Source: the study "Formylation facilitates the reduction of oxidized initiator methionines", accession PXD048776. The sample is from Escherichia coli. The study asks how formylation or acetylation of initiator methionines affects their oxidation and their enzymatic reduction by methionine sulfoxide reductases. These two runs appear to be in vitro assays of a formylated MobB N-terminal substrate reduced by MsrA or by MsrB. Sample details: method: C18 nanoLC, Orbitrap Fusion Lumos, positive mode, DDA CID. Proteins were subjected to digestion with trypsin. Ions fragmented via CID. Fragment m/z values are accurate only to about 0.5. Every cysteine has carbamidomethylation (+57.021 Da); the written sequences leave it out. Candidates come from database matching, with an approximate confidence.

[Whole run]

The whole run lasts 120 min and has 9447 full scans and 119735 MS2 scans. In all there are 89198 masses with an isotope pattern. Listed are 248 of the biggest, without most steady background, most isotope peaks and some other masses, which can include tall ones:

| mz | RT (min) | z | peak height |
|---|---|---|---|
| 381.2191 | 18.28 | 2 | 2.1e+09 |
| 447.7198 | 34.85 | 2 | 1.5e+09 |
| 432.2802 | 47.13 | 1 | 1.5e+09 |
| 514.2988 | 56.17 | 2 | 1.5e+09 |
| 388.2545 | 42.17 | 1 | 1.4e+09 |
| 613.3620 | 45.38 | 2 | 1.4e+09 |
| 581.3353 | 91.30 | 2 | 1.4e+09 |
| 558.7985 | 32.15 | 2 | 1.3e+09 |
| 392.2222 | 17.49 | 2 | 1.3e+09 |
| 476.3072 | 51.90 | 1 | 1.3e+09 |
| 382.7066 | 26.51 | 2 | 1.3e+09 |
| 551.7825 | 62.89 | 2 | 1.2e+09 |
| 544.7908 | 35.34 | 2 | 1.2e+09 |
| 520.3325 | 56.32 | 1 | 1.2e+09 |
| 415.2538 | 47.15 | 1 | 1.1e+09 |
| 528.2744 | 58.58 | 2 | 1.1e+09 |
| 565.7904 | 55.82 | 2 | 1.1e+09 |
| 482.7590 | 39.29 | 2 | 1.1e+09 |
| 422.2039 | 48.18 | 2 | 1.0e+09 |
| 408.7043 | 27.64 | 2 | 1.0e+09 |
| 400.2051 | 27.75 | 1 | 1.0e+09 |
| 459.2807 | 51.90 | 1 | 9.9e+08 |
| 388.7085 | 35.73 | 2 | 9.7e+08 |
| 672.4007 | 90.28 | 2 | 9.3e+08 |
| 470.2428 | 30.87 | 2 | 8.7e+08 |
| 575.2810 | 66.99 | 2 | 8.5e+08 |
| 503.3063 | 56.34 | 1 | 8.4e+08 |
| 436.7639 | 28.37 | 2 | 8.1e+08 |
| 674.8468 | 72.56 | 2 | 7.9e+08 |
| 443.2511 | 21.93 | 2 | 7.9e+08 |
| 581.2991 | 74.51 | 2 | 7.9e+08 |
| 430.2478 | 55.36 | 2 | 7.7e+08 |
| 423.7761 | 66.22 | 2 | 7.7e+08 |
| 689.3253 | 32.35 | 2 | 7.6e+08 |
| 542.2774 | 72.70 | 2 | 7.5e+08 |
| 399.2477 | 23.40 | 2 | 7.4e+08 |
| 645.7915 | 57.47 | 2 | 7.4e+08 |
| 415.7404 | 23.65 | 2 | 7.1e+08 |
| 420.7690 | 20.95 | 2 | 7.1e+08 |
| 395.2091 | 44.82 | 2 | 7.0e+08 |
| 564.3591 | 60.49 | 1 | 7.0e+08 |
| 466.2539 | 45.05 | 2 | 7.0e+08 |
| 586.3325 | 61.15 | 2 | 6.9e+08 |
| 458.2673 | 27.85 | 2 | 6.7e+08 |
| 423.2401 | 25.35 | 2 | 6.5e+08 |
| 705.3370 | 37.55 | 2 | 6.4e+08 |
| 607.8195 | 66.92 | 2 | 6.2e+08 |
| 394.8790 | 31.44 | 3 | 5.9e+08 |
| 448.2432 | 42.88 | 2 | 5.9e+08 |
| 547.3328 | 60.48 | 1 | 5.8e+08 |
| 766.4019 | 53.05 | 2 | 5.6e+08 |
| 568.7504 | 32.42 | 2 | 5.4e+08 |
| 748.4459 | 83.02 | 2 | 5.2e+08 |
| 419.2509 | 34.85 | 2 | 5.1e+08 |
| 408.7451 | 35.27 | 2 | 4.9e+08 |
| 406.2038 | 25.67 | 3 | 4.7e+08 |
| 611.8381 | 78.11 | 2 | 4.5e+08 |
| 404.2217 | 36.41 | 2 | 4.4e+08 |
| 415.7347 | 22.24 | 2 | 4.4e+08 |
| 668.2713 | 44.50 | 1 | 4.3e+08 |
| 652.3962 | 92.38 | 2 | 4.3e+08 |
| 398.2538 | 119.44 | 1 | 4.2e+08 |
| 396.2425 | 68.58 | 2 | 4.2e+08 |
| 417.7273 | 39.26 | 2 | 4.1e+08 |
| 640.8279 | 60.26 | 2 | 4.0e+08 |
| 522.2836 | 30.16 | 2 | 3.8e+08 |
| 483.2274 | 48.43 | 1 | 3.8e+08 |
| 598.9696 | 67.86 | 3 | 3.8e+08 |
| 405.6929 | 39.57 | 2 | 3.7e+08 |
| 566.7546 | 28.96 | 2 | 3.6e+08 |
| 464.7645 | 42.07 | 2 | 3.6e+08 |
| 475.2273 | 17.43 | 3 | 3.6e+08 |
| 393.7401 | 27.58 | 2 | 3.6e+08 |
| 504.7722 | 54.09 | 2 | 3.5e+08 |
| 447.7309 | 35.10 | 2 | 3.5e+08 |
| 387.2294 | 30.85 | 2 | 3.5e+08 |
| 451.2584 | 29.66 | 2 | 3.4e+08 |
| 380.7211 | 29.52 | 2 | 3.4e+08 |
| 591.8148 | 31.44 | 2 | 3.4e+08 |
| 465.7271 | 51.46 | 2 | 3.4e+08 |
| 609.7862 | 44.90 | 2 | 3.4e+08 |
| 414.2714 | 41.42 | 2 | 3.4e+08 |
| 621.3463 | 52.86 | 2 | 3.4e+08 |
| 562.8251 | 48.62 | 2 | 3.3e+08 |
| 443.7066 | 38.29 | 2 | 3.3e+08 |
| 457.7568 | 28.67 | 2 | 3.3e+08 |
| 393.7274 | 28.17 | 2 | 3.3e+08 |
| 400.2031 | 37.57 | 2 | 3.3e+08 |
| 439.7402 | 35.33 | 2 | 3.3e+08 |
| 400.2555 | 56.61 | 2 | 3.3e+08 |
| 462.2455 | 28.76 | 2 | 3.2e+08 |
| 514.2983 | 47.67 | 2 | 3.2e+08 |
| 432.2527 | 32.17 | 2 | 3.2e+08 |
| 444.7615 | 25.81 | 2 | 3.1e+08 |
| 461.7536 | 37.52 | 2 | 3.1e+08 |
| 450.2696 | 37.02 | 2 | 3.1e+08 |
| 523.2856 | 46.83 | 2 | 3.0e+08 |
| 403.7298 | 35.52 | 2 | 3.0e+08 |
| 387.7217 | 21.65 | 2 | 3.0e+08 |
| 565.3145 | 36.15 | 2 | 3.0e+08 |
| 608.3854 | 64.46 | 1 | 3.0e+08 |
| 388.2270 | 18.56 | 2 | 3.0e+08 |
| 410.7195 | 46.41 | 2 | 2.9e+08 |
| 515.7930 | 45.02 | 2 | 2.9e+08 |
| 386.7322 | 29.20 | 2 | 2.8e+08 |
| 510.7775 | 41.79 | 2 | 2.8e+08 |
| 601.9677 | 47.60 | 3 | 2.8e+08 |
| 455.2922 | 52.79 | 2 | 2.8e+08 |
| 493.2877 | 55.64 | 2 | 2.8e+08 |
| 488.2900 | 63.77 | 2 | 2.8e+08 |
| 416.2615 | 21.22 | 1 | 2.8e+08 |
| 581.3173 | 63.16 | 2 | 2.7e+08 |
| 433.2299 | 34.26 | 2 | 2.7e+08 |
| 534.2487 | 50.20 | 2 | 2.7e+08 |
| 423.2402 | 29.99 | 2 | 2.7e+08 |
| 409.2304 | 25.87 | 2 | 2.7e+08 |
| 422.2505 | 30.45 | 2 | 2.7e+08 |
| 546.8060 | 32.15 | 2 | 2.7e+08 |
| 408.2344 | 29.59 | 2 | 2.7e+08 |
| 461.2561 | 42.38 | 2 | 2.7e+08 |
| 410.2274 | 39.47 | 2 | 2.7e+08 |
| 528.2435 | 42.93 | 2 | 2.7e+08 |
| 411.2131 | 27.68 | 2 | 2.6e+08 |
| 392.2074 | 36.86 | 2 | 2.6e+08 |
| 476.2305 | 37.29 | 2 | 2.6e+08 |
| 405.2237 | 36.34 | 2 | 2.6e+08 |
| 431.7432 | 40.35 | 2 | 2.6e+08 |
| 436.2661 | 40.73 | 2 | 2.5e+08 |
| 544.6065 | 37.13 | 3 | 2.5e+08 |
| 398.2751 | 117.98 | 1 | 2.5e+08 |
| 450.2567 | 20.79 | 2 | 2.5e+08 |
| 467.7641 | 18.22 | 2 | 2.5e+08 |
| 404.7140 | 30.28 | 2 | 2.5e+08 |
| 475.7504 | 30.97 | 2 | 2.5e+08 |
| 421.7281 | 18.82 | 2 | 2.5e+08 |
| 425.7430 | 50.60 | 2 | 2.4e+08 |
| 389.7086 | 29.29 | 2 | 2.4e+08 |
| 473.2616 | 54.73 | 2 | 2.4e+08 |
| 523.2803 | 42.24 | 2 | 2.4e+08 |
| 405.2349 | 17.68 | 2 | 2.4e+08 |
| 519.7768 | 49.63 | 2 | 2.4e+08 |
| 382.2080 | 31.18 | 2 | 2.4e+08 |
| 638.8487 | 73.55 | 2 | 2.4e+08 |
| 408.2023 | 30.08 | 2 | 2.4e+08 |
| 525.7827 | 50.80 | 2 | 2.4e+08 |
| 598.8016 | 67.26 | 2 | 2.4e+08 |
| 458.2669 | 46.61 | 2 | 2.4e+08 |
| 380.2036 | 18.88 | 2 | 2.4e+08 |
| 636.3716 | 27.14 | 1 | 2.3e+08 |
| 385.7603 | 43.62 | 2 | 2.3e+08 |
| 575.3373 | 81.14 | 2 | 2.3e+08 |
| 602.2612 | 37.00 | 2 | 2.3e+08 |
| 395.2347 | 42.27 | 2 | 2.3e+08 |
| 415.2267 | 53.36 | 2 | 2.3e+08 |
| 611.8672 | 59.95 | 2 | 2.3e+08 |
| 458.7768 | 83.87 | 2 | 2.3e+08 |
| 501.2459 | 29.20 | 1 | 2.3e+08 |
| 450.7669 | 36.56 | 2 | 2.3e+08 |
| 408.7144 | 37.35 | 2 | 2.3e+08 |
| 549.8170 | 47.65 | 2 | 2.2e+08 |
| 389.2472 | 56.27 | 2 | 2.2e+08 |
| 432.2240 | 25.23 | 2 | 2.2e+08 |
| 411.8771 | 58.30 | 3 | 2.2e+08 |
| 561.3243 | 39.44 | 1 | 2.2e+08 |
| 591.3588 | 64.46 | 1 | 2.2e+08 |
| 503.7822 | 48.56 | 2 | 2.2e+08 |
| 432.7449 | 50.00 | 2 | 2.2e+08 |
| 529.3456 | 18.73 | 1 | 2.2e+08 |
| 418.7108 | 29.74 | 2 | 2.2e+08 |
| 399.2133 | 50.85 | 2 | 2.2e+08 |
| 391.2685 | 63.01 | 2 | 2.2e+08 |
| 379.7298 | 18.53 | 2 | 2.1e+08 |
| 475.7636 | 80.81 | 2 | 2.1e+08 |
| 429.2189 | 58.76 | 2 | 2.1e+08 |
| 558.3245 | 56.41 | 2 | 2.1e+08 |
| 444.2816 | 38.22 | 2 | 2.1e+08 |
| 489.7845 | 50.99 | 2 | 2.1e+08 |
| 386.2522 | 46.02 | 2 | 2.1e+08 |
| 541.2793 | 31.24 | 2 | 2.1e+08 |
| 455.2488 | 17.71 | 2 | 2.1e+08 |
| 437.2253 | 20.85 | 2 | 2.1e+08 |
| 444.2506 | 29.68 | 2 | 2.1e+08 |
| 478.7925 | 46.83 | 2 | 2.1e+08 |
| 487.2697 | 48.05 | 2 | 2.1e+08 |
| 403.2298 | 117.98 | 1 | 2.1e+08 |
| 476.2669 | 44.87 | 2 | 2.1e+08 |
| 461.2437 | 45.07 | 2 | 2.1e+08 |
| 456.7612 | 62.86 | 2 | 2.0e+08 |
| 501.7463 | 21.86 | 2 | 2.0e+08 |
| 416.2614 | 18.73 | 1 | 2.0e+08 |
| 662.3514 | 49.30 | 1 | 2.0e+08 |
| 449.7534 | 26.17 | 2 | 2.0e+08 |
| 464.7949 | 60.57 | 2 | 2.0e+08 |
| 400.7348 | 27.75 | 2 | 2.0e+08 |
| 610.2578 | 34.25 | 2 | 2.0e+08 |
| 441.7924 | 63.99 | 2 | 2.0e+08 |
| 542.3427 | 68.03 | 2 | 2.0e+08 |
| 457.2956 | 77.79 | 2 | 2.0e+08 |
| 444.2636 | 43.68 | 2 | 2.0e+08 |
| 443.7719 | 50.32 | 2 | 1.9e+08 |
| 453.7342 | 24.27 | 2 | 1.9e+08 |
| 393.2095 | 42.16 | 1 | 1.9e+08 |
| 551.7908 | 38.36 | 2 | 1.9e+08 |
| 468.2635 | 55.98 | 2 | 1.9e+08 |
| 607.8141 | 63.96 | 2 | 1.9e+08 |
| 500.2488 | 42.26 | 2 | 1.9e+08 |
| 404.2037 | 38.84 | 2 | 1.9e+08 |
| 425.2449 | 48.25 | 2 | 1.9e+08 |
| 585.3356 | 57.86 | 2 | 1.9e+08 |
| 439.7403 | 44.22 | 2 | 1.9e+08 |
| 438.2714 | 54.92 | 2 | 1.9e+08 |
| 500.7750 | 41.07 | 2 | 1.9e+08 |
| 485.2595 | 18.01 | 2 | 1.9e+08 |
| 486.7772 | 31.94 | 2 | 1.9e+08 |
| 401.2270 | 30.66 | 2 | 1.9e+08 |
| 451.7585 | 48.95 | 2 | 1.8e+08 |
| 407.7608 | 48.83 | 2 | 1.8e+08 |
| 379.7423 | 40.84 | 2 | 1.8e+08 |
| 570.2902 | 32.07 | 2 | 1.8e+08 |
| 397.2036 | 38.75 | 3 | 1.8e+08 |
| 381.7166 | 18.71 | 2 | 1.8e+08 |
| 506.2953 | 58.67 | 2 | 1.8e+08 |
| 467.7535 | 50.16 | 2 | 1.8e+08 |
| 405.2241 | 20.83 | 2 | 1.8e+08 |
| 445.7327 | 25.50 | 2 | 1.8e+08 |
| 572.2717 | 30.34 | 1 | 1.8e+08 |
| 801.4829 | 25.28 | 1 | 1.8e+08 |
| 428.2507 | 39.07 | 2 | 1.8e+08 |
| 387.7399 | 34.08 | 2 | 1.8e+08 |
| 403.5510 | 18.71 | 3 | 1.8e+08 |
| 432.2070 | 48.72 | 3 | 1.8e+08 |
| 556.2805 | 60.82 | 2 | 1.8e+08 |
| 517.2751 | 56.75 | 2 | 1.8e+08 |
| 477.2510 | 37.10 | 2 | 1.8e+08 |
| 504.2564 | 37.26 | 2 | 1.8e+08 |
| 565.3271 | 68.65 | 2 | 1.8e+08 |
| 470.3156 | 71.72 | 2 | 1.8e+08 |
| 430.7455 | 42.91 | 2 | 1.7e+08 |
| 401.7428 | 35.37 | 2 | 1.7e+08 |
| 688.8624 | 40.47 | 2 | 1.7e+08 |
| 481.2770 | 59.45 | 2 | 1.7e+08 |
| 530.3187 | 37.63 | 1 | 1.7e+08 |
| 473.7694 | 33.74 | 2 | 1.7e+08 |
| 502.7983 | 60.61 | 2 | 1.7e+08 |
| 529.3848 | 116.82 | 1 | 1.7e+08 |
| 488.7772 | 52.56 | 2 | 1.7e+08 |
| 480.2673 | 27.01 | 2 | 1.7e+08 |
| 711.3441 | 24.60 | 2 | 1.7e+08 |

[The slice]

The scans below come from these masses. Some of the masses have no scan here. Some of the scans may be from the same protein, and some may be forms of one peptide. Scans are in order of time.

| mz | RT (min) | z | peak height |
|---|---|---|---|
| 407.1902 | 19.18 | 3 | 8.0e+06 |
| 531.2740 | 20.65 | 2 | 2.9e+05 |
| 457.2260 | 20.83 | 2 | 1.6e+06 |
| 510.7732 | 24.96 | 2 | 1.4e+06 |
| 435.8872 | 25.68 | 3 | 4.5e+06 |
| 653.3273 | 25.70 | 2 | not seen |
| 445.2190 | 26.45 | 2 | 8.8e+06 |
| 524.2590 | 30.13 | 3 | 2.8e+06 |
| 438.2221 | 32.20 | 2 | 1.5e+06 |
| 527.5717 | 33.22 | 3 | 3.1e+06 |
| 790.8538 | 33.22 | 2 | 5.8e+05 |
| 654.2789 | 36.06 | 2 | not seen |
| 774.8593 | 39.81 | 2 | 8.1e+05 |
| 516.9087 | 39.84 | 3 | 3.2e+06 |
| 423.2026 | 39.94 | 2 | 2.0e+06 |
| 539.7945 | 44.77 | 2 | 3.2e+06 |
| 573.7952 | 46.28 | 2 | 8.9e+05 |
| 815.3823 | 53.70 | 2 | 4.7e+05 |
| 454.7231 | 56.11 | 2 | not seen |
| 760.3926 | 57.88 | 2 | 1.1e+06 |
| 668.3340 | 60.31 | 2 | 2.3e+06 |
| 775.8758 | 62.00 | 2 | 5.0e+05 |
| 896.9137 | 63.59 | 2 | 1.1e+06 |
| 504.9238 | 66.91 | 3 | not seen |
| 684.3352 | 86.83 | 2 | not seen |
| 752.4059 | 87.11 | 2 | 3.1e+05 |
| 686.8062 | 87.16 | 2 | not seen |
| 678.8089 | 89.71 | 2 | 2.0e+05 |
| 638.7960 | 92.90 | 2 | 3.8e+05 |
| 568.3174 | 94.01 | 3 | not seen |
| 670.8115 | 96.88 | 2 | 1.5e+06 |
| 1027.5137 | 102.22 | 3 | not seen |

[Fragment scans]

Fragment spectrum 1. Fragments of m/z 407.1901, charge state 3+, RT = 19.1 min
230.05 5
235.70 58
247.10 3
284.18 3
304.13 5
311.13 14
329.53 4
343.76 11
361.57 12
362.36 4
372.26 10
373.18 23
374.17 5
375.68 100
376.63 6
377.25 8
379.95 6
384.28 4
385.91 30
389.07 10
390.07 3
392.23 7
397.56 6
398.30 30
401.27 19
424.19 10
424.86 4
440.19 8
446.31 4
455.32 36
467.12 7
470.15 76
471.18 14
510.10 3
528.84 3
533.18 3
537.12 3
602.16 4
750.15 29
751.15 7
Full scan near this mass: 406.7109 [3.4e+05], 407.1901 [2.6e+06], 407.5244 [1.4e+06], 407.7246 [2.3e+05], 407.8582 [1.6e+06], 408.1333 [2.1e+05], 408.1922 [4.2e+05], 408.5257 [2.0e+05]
ID: M[Dioxidation]M[Oxidation]RPGEPPTR
Est. probability: 90%
Protein: DNA-directed RNA polymerase subunit beta (rpoB, P0A8V4)
Matched peaks:
ion	m/z
y4++	235.70
b2 or b5++	311.13
y3	373.18
y3 13C	374.17
b6++	375.68
y7++	377.25
precursor-H2O+++	401.27
b7++	424.19
y8++	455.32
b3	467.12
y4	470.15
y4 13C	471.18
y9++	528.84
b6	750.15
b6 13C	751.15

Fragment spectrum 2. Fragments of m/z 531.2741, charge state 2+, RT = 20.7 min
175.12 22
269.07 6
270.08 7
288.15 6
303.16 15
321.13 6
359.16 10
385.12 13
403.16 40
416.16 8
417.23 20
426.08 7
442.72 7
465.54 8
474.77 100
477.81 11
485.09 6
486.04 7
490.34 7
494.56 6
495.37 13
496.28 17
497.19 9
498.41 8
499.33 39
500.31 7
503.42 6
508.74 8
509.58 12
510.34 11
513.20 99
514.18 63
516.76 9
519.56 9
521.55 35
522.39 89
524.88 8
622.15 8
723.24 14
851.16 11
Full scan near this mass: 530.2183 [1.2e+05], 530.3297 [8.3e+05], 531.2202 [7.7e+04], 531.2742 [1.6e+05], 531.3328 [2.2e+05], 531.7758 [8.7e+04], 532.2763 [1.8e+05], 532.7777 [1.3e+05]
ID: LPQTM[Oxidation]QTAR
Est. probability: 65%
Lower-ranked matches: other, probability 35%
Protein: Uncharacterized protein YedJ (yedJ, P46144), if the peptide is right
Matched peaks:
ion	m/z
y1	175.12
b3-H2O	321.13
y7-H2O++	417.23
y7++	426.08
y8-H2O++	465.54
y8++ or y4	474.77
precursor-H2O++	522.39
y5	622.15
y6	723.24
y7	851.16

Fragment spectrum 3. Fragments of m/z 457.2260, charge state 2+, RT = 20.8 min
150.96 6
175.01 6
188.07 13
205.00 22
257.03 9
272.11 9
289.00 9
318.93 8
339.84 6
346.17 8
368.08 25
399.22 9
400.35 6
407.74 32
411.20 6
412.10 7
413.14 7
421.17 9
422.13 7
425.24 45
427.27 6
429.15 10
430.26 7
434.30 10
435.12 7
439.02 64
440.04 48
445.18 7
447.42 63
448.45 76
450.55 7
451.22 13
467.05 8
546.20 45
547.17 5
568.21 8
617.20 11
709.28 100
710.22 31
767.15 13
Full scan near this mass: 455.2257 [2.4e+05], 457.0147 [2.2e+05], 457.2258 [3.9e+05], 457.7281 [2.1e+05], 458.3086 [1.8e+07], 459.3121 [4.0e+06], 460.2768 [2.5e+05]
ID: GM[Oxidation]YVTAQK
Est. probability: 99%
Protein: Glutamate/gamma-aminobutyrate antiporter (gadC, P58229)
Matched peaks:
ion	m/z
b2	205.00
y2-H2O	257.03
y3	346.17
b3	368.08
y4-H2O or y7++	429.15
precursor-H2O++	448.45
b4	467.05
y5	546.20
y5 13C	547.17
b5	568.21
y6	709.28
y6 13C	710.22
b7	767.15

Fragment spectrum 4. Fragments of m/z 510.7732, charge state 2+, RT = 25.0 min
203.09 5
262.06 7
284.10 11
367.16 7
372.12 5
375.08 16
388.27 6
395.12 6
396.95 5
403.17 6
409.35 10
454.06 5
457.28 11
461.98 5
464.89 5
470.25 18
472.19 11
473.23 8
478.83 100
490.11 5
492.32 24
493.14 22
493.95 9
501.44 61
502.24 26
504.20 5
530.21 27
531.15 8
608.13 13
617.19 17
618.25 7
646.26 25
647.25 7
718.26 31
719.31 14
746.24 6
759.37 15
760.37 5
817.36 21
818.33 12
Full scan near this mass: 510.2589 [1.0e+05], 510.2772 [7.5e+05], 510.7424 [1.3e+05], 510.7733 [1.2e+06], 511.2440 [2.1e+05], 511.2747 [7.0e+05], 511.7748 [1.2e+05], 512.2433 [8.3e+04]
ID: M[Oxidation]NIEELKK
Est. probability: 99%
Protein: Protein GnsA (gnsA, P0AC92)
Matched peaks:
ion	m/z
b2	262.06
b3	375.08
y3	388.27
precursor-H2O++	501.44
b4	504.20
y5	646.26
y5 13C	647.25
a6	718.26
b6	746.24
y6	759.37
y6 13C	760.37

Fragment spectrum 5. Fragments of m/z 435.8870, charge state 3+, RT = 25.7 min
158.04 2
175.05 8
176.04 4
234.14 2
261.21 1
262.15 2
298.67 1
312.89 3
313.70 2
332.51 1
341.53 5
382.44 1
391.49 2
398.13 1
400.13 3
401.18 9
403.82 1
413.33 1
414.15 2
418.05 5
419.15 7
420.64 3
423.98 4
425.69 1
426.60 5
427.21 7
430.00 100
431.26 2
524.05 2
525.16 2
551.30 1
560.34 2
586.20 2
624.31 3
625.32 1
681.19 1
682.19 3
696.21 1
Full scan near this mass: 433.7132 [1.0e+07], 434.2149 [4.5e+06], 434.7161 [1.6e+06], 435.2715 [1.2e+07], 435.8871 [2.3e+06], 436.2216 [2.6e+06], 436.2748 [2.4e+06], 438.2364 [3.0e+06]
ID: ADKPLVGTGM[Dioxidation]ER
Est. probability: 85%
Lower-ranked matches: other, probability 15%
Protein: DNA-directed RNA polymerase subunit beta (rpoB, P0A8V4)
Matched peaks:
ion	m/z
y1	175.05
y6++	341.53
precursor-H2O+++	430.00
b6	624.31
b6 13C	625.32
y6	682.19

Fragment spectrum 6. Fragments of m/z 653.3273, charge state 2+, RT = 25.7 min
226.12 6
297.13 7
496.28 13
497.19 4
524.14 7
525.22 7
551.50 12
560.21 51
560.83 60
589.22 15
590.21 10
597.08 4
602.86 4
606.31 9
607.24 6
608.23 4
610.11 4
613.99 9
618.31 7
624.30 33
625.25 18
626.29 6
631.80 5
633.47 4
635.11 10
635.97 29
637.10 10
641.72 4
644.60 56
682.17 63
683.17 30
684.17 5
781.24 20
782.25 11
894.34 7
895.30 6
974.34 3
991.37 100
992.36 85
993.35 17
ID: ADKPLVGTGM[Dioxidation]ER
Est. probability: 85%
Lower-ranked matches: other, probability 15%
Protein: DNA-directed RNA polymerase subunit beta (rpoB, P0A8V4)
Matched peaks:
ion	m/z
b3-H2O	297.13
y9++	496.28
y4	524.14
b5	525.22
y10++	560.21
b6-H2O	606.31
b6	624.30
precursor-H2O++	644.60
y6	682.17
y6 13C	683.17
y7	781.24
y7 13C	782.25
y8	894.34
y9	991.37

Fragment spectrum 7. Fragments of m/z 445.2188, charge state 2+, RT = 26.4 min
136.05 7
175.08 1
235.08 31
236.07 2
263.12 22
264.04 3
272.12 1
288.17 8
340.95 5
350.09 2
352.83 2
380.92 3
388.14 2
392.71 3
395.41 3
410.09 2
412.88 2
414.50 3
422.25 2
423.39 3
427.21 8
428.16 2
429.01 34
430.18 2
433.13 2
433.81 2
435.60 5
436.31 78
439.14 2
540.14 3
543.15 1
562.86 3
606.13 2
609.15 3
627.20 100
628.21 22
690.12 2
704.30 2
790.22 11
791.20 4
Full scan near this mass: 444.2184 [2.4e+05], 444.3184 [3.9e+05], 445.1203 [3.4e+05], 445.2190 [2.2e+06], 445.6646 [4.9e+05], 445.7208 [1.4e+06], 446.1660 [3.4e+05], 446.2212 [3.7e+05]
ID: VYSYTEK
Est. probability: 25%
Lower-ranked matches: other, probability 75%
Protein: DNA-directed RNA polymerase subunit beta (rpoB, P0A8V4), if the peptide is right
Matched peaks:
ion	m/z
Imm-Y	136.05
a2	235.08
b2	263.12
b3	350.09
precursor-H2O++	436.31
y4	540.14
y5-H2O	609.15
y5	627.20
y5 13C	628.21
y6	790.22
y6 13C	791.20

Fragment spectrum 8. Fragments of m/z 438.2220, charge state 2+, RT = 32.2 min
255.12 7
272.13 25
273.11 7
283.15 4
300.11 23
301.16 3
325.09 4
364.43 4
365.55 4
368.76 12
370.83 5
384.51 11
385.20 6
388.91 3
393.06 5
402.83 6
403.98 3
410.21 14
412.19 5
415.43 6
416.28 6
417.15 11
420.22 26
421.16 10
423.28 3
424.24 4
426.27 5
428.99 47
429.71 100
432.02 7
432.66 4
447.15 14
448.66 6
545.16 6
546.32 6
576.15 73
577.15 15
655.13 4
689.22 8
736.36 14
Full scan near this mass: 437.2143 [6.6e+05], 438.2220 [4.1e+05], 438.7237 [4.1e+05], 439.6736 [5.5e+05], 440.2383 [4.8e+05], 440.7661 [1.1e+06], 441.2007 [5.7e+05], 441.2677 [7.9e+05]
ID: WLEGQSR
Est. probability: 90%
Protein: Uncharacterized protein YciY (yciY, A5A613)
Matched peaks:
ion	m/z
a2	272.13
b2	300.11
y4	447.15
y5	576.15
y5 13C	577.15
y6	689.22

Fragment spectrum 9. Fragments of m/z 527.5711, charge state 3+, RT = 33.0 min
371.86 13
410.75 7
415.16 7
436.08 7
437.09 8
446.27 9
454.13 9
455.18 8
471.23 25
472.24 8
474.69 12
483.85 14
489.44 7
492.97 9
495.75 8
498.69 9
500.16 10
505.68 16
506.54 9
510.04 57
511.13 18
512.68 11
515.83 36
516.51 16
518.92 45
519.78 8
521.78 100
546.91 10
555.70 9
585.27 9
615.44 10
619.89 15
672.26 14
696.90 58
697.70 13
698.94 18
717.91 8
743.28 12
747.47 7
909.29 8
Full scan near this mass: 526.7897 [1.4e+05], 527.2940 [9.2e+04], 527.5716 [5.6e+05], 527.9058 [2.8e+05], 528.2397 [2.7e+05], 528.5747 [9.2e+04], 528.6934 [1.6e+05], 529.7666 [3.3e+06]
ID: STM[Dioxidation]DHYAASNPLNK
Est. probability: 85%
Lower-ranked matches: other, probability 15%
Protein: Cytochrome bd-I ubiquinol oxidase subunit 2 (cydB, P0ABK4)
Matched peaks:
ion	m/z
b8-H2O++	446.27
y4-NH3	454.13
y4	471.23
y4 13C	472.24
b9++ or y13+++	498.69
precursor-H2O+++	521.78
b10++	555.70
y5	585.27
y11++	615.44
y6	672.26
y12++	696.90
b13++	717.91
y7	743.28
y13++	747.47
b8	909.29

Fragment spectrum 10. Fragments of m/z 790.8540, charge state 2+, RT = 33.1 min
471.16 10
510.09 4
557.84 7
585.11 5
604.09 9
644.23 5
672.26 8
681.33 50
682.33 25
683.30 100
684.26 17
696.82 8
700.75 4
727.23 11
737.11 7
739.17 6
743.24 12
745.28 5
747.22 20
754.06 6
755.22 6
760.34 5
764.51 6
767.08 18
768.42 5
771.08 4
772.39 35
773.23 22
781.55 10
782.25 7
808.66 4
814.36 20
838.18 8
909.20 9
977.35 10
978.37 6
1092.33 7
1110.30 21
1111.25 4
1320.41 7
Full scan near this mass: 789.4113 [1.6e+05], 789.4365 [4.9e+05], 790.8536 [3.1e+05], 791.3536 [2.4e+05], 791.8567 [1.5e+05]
Same neutral mass as scan 9, at another charge and at about the same time. Shared peaks include that scan's b8, y4, y5, y6, y7, y12++ and y13++.
ID: STM[Dioxidation]DHYAASNPLNK
Est. probability: 90%
Protein: Cytochrome bd-I ubiquinol oxidase subunit 2 (cydB, P0ABK4)
Matched peaks:
ion	m/z
y4	471.16
y10++	557.84
y5	585.11
b5	604.09
y6	672.26
y12++	696.82
a6	739.17
y7	743.24
y13++	747.22
b6	767.08
precursor-H2O++	781.55
y8	814.36
b7	838.18
b8	909.20
y9	977.35
b10-H2O	1092.33
b10	1110.30
b10 13C	1111.25
b12	1320.41

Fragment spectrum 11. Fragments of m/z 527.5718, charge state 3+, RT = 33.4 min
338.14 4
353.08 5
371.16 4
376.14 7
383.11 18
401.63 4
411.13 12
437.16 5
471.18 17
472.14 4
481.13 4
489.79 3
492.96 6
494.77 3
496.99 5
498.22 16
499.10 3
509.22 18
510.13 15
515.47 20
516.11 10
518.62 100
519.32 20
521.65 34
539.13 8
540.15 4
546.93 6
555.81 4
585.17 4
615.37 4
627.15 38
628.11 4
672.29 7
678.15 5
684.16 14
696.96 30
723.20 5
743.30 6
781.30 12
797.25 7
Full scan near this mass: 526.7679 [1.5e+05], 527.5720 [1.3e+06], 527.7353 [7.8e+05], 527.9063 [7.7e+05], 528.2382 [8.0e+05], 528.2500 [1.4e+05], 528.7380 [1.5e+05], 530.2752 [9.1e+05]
ID: STM[Dioxidation]DHYAASNPLNK
Est. probability: 40%
Lower-ranked matches: other, probability 60%
Protein: Cytochrome bd-I ubiquinol oxidase subunit 2 (cydB, P0ABK4), if the peptide is right
Matched peaks:
ion	m/z
y4	471.18
y4 13C	472.14
precursor-H2O+++	521.65
b10++	555.81
y5	585.17
y11++	615.37
y6	672.29
y12++	696.96
y7	743.30

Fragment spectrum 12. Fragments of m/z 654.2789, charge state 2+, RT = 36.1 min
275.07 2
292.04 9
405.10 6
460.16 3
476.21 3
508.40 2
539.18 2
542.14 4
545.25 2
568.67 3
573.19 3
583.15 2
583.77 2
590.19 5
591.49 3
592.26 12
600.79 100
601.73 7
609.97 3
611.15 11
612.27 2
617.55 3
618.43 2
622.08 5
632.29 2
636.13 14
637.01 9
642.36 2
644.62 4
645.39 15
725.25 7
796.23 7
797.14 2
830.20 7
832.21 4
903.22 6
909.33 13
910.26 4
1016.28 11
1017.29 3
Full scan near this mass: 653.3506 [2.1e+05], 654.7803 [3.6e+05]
ID: YQLANCYM[Dioxidation]GR
Est. probability: 85%
Lower-ranked matches: other, probability 15%
Protein: Fructose-bisphosphate aldolase class 1 (fbaB, P0A991)
Matched peaks:
ion	m/z
b2-NH3	275.07
b2	292.04
b3	405.10
b4	476.21
b5-NH3	573.19
b5	590.19
precursor-H2O++	645.39
y6	832.21
y7	903.22
y8	1016.28
y8 13C	1017.29

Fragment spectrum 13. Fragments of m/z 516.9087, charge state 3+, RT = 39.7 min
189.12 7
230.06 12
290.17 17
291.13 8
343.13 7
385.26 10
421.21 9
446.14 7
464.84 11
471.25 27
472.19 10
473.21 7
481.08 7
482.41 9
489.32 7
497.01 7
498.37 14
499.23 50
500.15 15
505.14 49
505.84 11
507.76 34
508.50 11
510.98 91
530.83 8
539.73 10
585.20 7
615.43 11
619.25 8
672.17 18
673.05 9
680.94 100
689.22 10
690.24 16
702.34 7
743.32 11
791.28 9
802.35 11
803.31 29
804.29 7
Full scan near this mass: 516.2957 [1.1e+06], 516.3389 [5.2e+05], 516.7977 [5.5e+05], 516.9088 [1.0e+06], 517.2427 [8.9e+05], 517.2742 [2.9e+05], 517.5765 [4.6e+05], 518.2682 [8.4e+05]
Relative to scan 9, this peptide measures about 31.99 Da lighter. The peaks in common include that scan's y4, y5, y6, y7 and y11++. Moved by the same mass, divided by the ion's charge: that scan's b10++ to 539.73, y12++ to 680.94.
ID: STMDHYAASNPLNK
Est. probability: 99%
Protein: Cytochrome bd-I ubiquinol oxidase subunit 2 (cydB, P0ABK4)
Matched peaks:
ion	m/z
b2	189.12
y4	471.25
y4 13C	472.19
y9++	489.32
precursor-H2O+++	510.98
b10-H2O++	530.83
b10++	539.73
y5	585.20
y11++	615.43
y6	672.17
y6 13C	673.05
y12++	680.94
y7	743.32

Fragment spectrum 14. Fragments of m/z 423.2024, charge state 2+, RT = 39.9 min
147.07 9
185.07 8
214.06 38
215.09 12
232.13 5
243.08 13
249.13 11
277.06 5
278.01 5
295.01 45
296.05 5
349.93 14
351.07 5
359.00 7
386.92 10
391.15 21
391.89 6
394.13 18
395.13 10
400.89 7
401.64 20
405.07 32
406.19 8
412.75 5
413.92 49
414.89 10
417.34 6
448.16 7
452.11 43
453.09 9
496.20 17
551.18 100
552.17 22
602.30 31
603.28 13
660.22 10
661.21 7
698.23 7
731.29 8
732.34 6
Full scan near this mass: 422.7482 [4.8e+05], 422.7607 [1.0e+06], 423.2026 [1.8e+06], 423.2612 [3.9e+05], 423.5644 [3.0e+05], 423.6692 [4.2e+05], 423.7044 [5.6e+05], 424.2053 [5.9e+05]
ID: FM[Oxidation]VGYGR
Est. probability: 99%
Protein: Uncharacterized protein YfdY (yfdY, P76521)
Matched peaks:
ion	m/z
y2-H2O	214.06
y2	232.13
b2-H2O	277.06
b2	295.01
b3	394.13
y3	395.13
precursor-H2O++	413.92
y4	452.11
y4 13C	453.09
y5	551.18
y5 13C	552.17
y6	698.23

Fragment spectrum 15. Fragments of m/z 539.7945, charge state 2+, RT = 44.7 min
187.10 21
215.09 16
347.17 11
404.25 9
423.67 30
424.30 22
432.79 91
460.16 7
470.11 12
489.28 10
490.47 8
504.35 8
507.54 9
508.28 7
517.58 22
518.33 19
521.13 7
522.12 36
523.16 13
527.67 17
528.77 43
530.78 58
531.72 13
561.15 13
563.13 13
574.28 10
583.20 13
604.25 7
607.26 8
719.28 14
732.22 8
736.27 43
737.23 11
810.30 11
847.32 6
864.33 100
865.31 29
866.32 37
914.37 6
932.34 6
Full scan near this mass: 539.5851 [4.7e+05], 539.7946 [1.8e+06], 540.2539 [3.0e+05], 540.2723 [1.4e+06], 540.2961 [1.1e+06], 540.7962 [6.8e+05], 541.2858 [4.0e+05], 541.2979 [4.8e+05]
ID: TLQEM[Oxidation]LTVK
Est. probability: 99%
Protein: DNA-directed RNA polymerase subunit beta (rpoB, P0A8V4)
Matched peaks:
ion	m/z
a2	187.10
b2	215.09
y3	347.17
y7++	432.79
y4	460.16
y8++	489.28
precursor-H2O++	530.78
y5	607.26
y6-NH3	719.28
b6	732.22
y6	736.27
y6 13C	737.23
y7-NH3	847.32
y7	864.33
y7 13C	865.31
b8-H2O	914.37
b8	932.34

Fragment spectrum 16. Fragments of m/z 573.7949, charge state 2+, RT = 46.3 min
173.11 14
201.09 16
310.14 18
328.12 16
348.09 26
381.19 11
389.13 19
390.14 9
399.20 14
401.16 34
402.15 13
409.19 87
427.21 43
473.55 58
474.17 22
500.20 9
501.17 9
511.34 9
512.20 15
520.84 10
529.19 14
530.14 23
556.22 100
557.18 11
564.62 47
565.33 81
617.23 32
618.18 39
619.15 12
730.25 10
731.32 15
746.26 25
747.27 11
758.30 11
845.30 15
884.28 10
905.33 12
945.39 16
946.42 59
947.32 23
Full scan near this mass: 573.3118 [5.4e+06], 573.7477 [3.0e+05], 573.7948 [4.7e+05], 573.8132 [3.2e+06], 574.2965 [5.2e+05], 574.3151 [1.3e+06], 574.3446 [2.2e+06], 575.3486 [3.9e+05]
ID: unidentified

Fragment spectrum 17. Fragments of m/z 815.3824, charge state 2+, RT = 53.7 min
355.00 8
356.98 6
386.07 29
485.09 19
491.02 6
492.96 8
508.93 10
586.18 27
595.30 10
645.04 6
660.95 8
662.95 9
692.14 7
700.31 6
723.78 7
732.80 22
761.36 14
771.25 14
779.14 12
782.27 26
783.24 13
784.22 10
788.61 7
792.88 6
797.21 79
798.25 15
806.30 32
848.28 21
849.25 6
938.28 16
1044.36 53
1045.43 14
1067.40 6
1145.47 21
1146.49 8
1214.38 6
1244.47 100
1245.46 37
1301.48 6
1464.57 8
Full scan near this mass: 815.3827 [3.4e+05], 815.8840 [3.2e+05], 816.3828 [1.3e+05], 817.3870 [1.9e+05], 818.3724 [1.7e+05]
ID: TGEQFERPVTVGYM[Oxidation]
Est. probability: 99%
Protein: DNA-directed RNA polymerase subunit beta (rpoB, P0A8V4)
Matched peaks:
ion	m/z
y3	386.07
y4	485.09
y5	586.18
y11-H2O++	662.95
b6	692.14
b13-H2O++	723.78
b13++	732.80
y7	782.27
y7 13C	783.24
precursor-H2O++	806.30
b7	848.28
b7 13C	849.25
y8	938.28
b9	1044.36
b9 13C	1045.43
y9	1067.40
b10	1145.47
b10 13C	1146.49
y10	1214.38
b11	1244.47
b11 13C	1245.46
b12	1301.48
b13	1464.57

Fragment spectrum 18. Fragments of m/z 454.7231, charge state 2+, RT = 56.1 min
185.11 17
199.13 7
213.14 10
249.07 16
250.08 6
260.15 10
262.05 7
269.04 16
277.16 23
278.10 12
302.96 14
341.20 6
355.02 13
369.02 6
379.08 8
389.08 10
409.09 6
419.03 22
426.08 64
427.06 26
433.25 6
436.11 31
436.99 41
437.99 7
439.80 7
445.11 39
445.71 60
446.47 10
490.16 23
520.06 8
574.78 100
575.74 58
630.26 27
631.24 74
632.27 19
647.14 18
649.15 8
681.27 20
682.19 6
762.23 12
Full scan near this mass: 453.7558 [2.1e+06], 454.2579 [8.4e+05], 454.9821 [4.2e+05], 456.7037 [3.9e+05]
ID: M[Dioxidation]NIEELK
Est. probability: 90%
Protein: Protein GnsA (gnsA, P0AC92)
Matched peaks:
ion	m/z
y2	260.15
y3	389.08
precursor-H2O++	445.71
b4	520.06
y5	631.24
y5 13C	632.27
b5	649.15
b6	762.23

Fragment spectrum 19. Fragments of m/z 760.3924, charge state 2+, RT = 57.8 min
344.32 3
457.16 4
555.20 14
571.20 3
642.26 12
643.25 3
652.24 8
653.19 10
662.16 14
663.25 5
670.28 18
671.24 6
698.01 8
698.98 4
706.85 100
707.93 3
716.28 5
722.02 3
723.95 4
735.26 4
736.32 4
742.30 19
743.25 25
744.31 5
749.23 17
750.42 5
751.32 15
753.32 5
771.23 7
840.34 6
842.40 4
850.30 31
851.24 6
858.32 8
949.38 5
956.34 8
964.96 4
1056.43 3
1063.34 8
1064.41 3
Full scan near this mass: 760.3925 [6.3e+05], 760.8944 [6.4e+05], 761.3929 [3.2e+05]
ID: LTEINVTSP[Oxidation]TCIR
Est. probability: 65%
Lower-ranked matches: other, probability 35%
Protein: Glutathione synthetase (gshB, P58578), if the peptide is right
Matched peaks:
ion	m/z
b4	457.16
b5	571.20
a6	642.26
b6-H2O	652.24
b6-NH3 or y11++	653.19
y5	662.16
y5 13C	663.25
b6	670.28
b6 13C	671.24
a7	743.25
y6	749.23
y6 13C	750.42
precursor-H2O++	751.32
b7-H2O	753.32
b7	771.23
b8-H2O	840.34
y7	850.30
y7 13C	851.24
b8	858.32
y8	949.38
y9	1063.34
y9 13C	1064.41

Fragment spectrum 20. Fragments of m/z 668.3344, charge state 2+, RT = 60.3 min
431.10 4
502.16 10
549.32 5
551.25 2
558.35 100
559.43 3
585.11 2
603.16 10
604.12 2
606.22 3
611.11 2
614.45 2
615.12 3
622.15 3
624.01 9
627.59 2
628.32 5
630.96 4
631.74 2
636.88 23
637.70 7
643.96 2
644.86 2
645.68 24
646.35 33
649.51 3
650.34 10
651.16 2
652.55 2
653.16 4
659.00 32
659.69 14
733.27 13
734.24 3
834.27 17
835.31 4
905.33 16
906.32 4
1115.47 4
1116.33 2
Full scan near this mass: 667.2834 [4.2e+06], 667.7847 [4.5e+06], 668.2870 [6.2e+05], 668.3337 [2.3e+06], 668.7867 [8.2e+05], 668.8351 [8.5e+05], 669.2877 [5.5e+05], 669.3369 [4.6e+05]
ID: GM[Dioxidation]PIATPVFDGAK
Est. probability: 35%
Lower-ranked matches: other, probability 65%
Protein: DNA-directed RNA polymerase subunit beta (rpoB, P0A8V4), if the peptide is right
Matched peaks:
ion	m/z
b4	431.10
b5	502.16
y11++	558.35
b6-H2O	585.11
b6	603.16
b6 13C	604.12
precursor-H2O++	659.00
y7	733.27
y7 13C	734.24
y8	834.27
y8 13C	835.31
y9	905.33
y9 13C	906.32
y11	1115.47
y11 13C	1116.33

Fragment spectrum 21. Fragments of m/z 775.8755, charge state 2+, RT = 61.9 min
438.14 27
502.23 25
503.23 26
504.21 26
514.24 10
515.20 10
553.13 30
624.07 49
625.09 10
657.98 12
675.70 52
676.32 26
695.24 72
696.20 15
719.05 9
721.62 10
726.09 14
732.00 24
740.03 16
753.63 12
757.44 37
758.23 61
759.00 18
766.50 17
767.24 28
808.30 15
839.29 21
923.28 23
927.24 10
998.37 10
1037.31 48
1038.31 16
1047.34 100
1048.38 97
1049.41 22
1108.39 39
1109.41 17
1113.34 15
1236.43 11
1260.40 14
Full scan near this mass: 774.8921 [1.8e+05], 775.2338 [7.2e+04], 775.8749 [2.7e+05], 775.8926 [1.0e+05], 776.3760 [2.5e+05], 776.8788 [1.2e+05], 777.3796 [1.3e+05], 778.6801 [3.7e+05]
ID: SLNQANDIAADFGSK
Est. probability: 99%
Protein: Biopolymer transport protein ExbB (exbB, P0ABU8)
Matched peaks:
ion	m/z
y4	438.14
b5	514.24
y5	553.13
y6	624.07
y6 13C	625.09
y13++	675.70
y7	695.24
y7 13C	696.20
b7-NH3	726.09
y8	808.30
b8-NH3	839.29
y9	923.28
b9	927.24
b10	998.37
y10	1037.31
y10 13C	1038.31
y11	1108.39
y11 13C	1109.41
b11	1113.34
y12	1236.43
b12	1260.40

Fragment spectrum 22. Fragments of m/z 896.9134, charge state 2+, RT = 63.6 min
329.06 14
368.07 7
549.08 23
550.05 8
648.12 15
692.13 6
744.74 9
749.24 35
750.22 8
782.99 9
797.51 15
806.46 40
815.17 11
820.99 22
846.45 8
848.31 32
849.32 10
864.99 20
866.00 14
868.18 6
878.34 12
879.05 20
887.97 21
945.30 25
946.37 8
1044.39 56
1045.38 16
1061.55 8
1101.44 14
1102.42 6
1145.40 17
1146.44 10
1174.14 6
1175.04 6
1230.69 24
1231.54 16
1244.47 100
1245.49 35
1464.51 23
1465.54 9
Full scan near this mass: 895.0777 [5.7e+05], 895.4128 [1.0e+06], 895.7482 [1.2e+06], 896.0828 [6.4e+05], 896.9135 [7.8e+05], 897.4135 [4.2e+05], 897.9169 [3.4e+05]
Against scan 17, this peptide measures about 163.06 Da heavier. The peaks in common include that scan's b6, b9, b10, b11 and b13. Shifted by that mass: that scan's y3 to 549.08 (y4 here), y4 to 648.12 (y5 here), y5 to 749.24 (y6 here), y8 to 1101.44 (y9 here).
ID: TGEQFERPVTVGYM[Oxidation]Y
Est. probability: 99%
Protein: DNA-directed RNA polymerase subunit beta (rpoB, P0A8V4)
Matched peaks:
ion	m/z
y2	329.06
y4	549.08
y4 13C	550.05
y5	648.12
b6	692.13
y6	749.24
y6 13C	750.22
b14++	806.46
y14++	846.45
y7	848.31
y7 13C	849.32
precursor-H2O++	887.97
y8 or b8	945.30
b9	1044.39
b9 13C	1045.38
y9	1101.44
y9 13C	1102.42
b10	1145.40
b10 13C	1146.44
b11	1244.47
b11 13C	1245.49
b13	1464.51
b13 13C	1465.54

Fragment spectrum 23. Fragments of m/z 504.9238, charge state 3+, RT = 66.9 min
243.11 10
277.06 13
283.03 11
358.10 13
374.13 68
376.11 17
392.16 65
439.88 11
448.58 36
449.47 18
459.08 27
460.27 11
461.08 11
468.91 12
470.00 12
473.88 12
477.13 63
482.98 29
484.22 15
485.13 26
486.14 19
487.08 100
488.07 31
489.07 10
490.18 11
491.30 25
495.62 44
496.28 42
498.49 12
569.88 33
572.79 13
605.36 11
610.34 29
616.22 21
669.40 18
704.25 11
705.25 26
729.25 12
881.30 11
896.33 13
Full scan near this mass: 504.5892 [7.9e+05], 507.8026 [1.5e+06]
ID: KDSSFAM[Oxidation]LLEAQR as its M+1 isotope
Est. probability: 99%
Protein: Glutathione synthetase (gshB, P58578)
Matched peaks:
ion	m/z
b5++	283.03
y3	374.13
b7++	392.16
b8-H2O++	439.88
b8++	448.58
y4-H2O	485.13
b9-H2O++	496.28
b10++	569.88
b11++	605.36
y5	616.22
b12++	669.40
y6	729.25
b8	896.33

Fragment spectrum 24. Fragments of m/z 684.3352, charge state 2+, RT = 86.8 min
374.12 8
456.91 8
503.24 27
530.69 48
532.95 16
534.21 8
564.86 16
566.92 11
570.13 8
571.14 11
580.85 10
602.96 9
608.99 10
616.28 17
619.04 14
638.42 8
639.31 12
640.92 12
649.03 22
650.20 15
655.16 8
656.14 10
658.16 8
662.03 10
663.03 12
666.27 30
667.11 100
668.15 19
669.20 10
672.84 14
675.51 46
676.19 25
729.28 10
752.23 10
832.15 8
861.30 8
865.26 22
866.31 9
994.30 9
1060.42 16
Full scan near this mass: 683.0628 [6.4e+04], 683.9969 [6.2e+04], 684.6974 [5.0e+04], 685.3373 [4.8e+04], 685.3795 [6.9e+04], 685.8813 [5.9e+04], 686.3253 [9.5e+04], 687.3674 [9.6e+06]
ID: DSSFAMLLEAQR
Est. probability: 90%
Protein: Glutathione synthetase (gshB, P58578)
Matched peaks:
ion	m/z
y3	374.12
y4	503.24
y9-H2O++	530.69
y5	616.28
b6	639.31
precursor-H2O++	675.51
y6	729.28
b7	752.23
b8	865.26
b8 13C	866.31
b9	994.30
y9-H2O	1060.42

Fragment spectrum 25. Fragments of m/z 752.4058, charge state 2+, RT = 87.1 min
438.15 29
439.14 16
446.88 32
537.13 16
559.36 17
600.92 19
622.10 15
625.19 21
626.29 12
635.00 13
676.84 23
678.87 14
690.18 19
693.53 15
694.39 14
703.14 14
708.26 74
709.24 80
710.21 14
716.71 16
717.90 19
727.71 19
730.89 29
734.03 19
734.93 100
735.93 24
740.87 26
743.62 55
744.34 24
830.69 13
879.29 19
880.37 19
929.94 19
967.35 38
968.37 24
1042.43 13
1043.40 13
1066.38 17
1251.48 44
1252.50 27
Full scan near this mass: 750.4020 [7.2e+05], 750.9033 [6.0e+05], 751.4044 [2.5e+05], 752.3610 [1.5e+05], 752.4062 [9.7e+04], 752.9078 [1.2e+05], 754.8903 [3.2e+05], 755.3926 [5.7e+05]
ID: [Delta:H(2)C(2)]-LINAVQDVYLDSK
Est. probability: 35%
Lower-ranked matches: other, probability 65%
Protein: Fructose-bisphosphate aldolase class 1 (fbaB, P0A991), if the peptide is right
Matched peaks:
ion	m/z
b4	438.15
b5	537.13
y5	625.19
precursor-H2O++	743.62
b8	879.29
y8	967.35
y8 13C	968.37
b9	1042.43
y9	1066.38
y11	1251.48

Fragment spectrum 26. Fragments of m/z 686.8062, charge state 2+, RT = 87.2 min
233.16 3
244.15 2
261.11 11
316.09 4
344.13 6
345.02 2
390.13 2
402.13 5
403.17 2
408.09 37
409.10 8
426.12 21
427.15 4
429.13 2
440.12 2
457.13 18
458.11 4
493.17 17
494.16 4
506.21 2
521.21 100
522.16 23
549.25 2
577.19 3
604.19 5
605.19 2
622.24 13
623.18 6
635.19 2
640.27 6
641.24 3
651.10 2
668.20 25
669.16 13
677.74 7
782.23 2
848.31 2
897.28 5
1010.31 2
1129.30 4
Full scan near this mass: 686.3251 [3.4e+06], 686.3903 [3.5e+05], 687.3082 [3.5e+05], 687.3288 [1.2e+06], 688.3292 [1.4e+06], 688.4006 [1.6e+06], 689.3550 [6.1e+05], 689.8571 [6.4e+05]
ID: GSW[Dioxidation]LDFEFDPK
Est. probability: 40%
Lower-ranked matches: other, probability 60%
Protein: DNA-directed RNA polymerase subunit beta (rpoB, P0A8V4), if the peptide is right
Matched peaks:
ion	m/z
y2	244.15
y4	506.21
precursor-H2O++	677.74
y7	897.28
y8	1010.31
b9	1129.30

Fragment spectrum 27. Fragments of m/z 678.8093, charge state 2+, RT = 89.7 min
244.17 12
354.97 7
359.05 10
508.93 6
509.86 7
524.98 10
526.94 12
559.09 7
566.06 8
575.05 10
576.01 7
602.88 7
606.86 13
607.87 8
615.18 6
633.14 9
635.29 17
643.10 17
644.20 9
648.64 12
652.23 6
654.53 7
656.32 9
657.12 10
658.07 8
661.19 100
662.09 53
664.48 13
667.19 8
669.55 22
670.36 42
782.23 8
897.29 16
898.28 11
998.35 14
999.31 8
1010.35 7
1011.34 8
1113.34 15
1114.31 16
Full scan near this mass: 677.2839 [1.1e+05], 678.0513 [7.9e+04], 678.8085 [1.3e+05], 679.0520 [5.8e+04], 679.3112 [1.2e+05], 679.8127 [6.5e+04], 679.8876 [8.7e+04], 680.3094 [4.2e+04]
ID: GSW[Oxidation]LDFEFDPK
Est. probability: 90%
Protein: DNA-directed RNA polymerase subunit beta (rpoB, P0A8V4)
Matched peaks:
ion	m/z
y2	244.17
y3	359.05
b5	575.05
y9++	606.86
y5	635.29
precursor-H2O++	669.55
y6	782.23
y7	897.29
y7 13C	898.28
b8	998.35
b8 13C	999.31
y8	1010.35
b9	1113.34

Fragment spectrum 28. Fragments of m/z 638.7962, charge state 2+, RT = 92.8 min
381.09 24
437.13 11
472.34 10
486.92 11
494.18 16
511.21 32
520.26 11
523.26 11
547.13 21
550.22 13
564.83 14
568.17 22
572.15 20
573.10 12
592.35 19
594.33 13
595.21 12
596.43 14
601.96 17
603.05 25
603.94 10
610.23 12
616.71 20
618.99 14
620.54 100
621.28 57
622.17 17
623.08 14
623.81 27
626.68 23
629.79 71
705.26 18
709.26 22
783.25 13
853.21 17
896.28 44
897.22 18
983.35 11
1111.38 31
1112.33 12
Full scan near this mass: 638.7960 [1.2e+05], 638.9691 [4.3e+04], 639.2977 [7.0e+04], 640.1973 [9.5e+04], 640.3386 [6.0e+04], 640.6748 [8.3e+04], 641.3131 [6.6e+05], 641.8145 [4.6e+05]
ID: EFFGSSQLSQF
Est. probability: 99%
Protein: DNA-directed RNA polymerase subunit beta (rpoB, P0A8V4)
Matched peaks:
ion	m/z
y3	381.09
y4	494.18
b5-H2O	550.22
b5	568.17
precursor-H2O++	629.79
y6	709.26
b7	783.25
y8	853.21
b8	896.28
b8 13C	897.22
b9	983.35
b10	1111.38
b10 13C	1112.33

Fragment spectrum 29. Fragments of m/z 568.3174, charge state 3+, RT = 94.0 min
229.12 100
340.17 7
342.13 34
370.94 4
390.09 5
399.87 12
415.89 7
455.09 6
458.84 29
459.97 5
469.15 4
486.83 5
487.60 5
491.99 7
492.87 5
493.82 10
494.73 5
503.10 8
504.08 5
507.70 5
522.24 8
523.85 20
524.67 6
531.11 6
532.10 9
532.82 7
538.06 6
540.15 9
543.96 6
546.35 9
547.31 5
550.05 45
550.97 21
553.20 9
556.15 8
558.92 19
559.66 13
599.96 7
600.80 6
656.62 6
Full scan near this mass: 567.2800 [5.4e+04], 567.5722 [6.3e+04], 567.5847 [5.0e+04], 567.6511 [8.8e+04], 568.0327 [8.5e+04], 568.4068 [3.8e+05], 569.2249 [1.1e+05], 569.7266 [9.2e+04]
ID: no reliable match

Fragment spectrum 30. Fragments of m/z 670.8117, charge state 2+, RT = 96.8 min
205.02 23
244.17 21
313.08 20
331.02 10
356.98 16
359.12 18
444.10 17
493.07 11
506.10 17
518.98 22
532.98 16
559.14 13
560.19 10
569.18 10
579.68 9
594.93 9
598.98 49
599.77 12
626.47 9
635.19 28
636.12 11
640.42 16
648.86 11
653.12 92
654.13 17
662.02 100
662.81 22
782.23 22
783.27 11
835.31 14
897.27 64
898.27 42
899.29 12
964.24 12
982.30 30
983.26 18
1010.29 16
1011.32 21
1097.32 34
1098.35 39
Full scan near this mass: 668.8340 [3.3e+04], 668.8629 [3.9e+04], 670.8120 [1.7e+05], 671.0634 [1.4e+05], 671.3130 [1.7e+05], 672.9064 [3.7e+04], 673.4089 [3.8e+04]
Relative to scan 27, the neutral mass is about 16.00 Da lighter. Shared peaks include scan 27's y2, y3, y5, y6, y7 and y8. Moved by the same mass, divided by the ion's charge: that scan's b5 to 559.14, b8 to 982.30, b9 to 1097.32, y9++ to 598.98.
ID: GSWLDFEFDPK
Est. probability: 99%
Protein: DNA-directed RNA polymerase subunit beta (rpoB, P0A8V4)
Matched peaks:
ion	m/z
y2	244.17
b3-H2O	313.08
b3	331.02
y3	359.12
b4	444.10
y4	506.10
b5	559.14
y9++	598.98
y5	635.19
y5 13C	636.12
precursor-H2O++	662.02
y6	782.23
y6 13C	783.27
b7	835.31
y7	897.27
y7 13C	898.27
b8-H2O	964.24
b8	982.30
b8 13C	983.26
y8	1010.29
b9	1097.32

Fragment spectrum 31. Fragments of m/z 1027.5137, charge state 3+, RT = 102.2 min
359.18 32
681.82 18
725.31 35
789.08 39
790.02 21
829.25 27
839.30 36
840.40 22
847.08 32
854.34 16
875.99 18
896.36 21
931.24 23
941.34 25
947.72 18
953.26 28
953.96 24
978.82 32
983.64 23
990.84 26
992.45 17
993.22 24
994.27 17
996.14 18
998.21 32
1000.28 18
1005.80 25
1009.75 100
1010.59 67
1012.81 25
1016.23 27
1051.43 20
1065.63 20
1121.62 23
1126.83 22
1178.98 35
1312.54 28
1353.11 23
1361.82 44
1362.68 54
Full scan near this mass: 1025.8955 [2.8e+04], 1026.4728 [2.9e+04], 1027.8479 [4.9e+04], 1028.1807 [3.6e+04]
ID: INPIEDM[Oxidation]PYDENGTPVDIVLNPLGVPSR
Est. probability: 35%
Lower-ranked matches: other, probability 65%
Protein: DNA-directed RNA polymerase subunit beta (rpoB, P0A8V4), if the peptide is right
Matched peaks:
ion	m/z
y3	359.18
y7	725.31
y15++	789.08
b7	829.25
y8	839.30
y8 13C	840.40
y10	1051.43
b20++	1121.62
y21++	1126.83
b21++	1178.98
b24++	1312.54
b25++	1361.82

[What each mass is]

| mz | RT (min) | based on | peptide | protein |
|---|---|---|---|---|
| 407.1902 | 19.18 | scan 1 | M[Dioxidation]M[Oxidation]RPGEPPTR | rpoB |
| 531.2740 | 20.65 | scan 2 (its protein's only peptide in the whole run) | LPQTM[Oxidation]QTAR (uncertain) | yedJ, if the peptide is right (rests on one peptide) |
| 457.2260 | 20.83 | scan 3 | GM[Oxidation]YVTAQK | gadC |
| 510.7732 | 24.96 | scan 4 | M[Oxidation]NIEELKK | gnsA |
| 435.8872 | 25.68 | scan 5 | ADKPLVGTGM[Dioxidation]ER | rpoB |
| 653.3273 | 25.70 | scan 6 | ADKPLVGTGM[Dioxidation]ER | rpoB |
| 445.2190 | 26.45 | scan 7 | VYSYTEK (only a guess) | rpoB, if the peptide is right |
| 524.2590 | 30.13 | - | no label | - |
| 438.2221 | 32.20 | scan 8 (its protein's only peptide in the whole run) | WLEGQSR | yciY (rests on one peptide) |
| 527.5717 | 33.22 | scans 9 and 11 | STM[Dioxidation]DHYAASNPLNK | cydB |
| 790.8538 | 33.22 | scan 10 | STM[Dioxidation]DHYAASNPLNK | cydB |
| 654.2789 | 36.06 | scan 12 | YQLANCYM[Dioxidation]GR | fbaB |
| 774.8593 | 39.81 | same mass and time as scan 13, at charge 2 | STMDHYAASNPLNK | cydB |
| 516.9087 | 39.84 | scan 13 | STMDHYAASNPLNK | cydB |
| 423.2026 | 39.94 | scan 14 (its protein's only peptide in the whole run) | FM[Oxidation]VGYGR | yfdY (rests on one peptide) |
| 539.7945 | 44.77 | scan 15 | TLQEM[Oxidation]LTVK | rpoB |
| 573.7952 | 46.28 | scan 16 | no label | - |
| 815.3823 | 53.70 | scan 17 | TGEQFERPVTVGYM[Oxidation] | rpoB |
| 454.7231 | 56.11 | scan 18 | M[Dioxidation]NIEELK | gnsA |
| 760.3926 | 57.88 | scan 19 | LTEINVTSP[Oxidation]TCIR (uncertain) | gshB, if the peptide is right |
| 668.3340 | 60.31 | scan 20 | GM[Dioxidation]PIATPVFDGAK (only a guess) | rpoB, if the peptide is right |
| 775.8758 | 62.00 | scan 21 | SLNQANDIAADFGSK | exbB |
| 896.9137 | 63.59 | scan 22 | TGEQFERPVTVGYM[Oxidation]Y | rpoB |
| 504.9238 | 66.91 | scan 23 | KDSSFAM[Oxidation]LLEAQR as its M+1 isotope | gshB |
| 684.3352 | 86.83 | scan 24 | DSSFAMLLEAQR | gshB |
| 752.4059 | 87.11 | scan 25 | [Delta:H(2)C(2)]-LINAVQDVYLDSK (only a guess) | fbaB, if the peptide is right |
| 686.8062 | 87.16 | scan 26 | GSW[Dioxidation]LDFEFDPK (only a guess) | rpoB, if the peptide is right |
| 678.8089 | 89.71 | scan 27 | GSW[Oxidation]LDFEFDPK | rpoB |
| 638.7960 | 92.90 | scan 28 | EFFGSSQLSQF | rpoB |
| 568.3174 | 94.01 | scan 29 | no label | - |
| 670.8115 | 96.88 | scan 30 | GSWLDFEFDPK | rpoB |
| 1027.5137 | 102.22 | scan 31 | INPIEDM[Oxidation]PYDENGTPVDIVLNPLGVPSR (only a guess) | rpoB, if the peptide is right |

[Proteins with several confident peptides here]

- Scans 1, 5, 6, 15, 17, 22, 27, 28 and 30: 7 peptides of DNA-directed RNA polymerase subunit beta (rpoB, P0A8V4). These scans cover residues 181-191, 369-378, 504-514, 695-706, 1217-1231 and 1286-1294 of its 1342 residues. Scans 7, 20, 26 and 31 may belong here too.
- Scans 4 and 18: 2 peptides of Protein GnsA (gnsA, P0AC92). These scans cover residues 1-8 of its 57 residues.
- Scans 23 and 24: 2 peptides of Glutathione synthetase (gshB, P58578). These scans cover residues 18-30 of its 315 residues. Scan 19 may belong here too.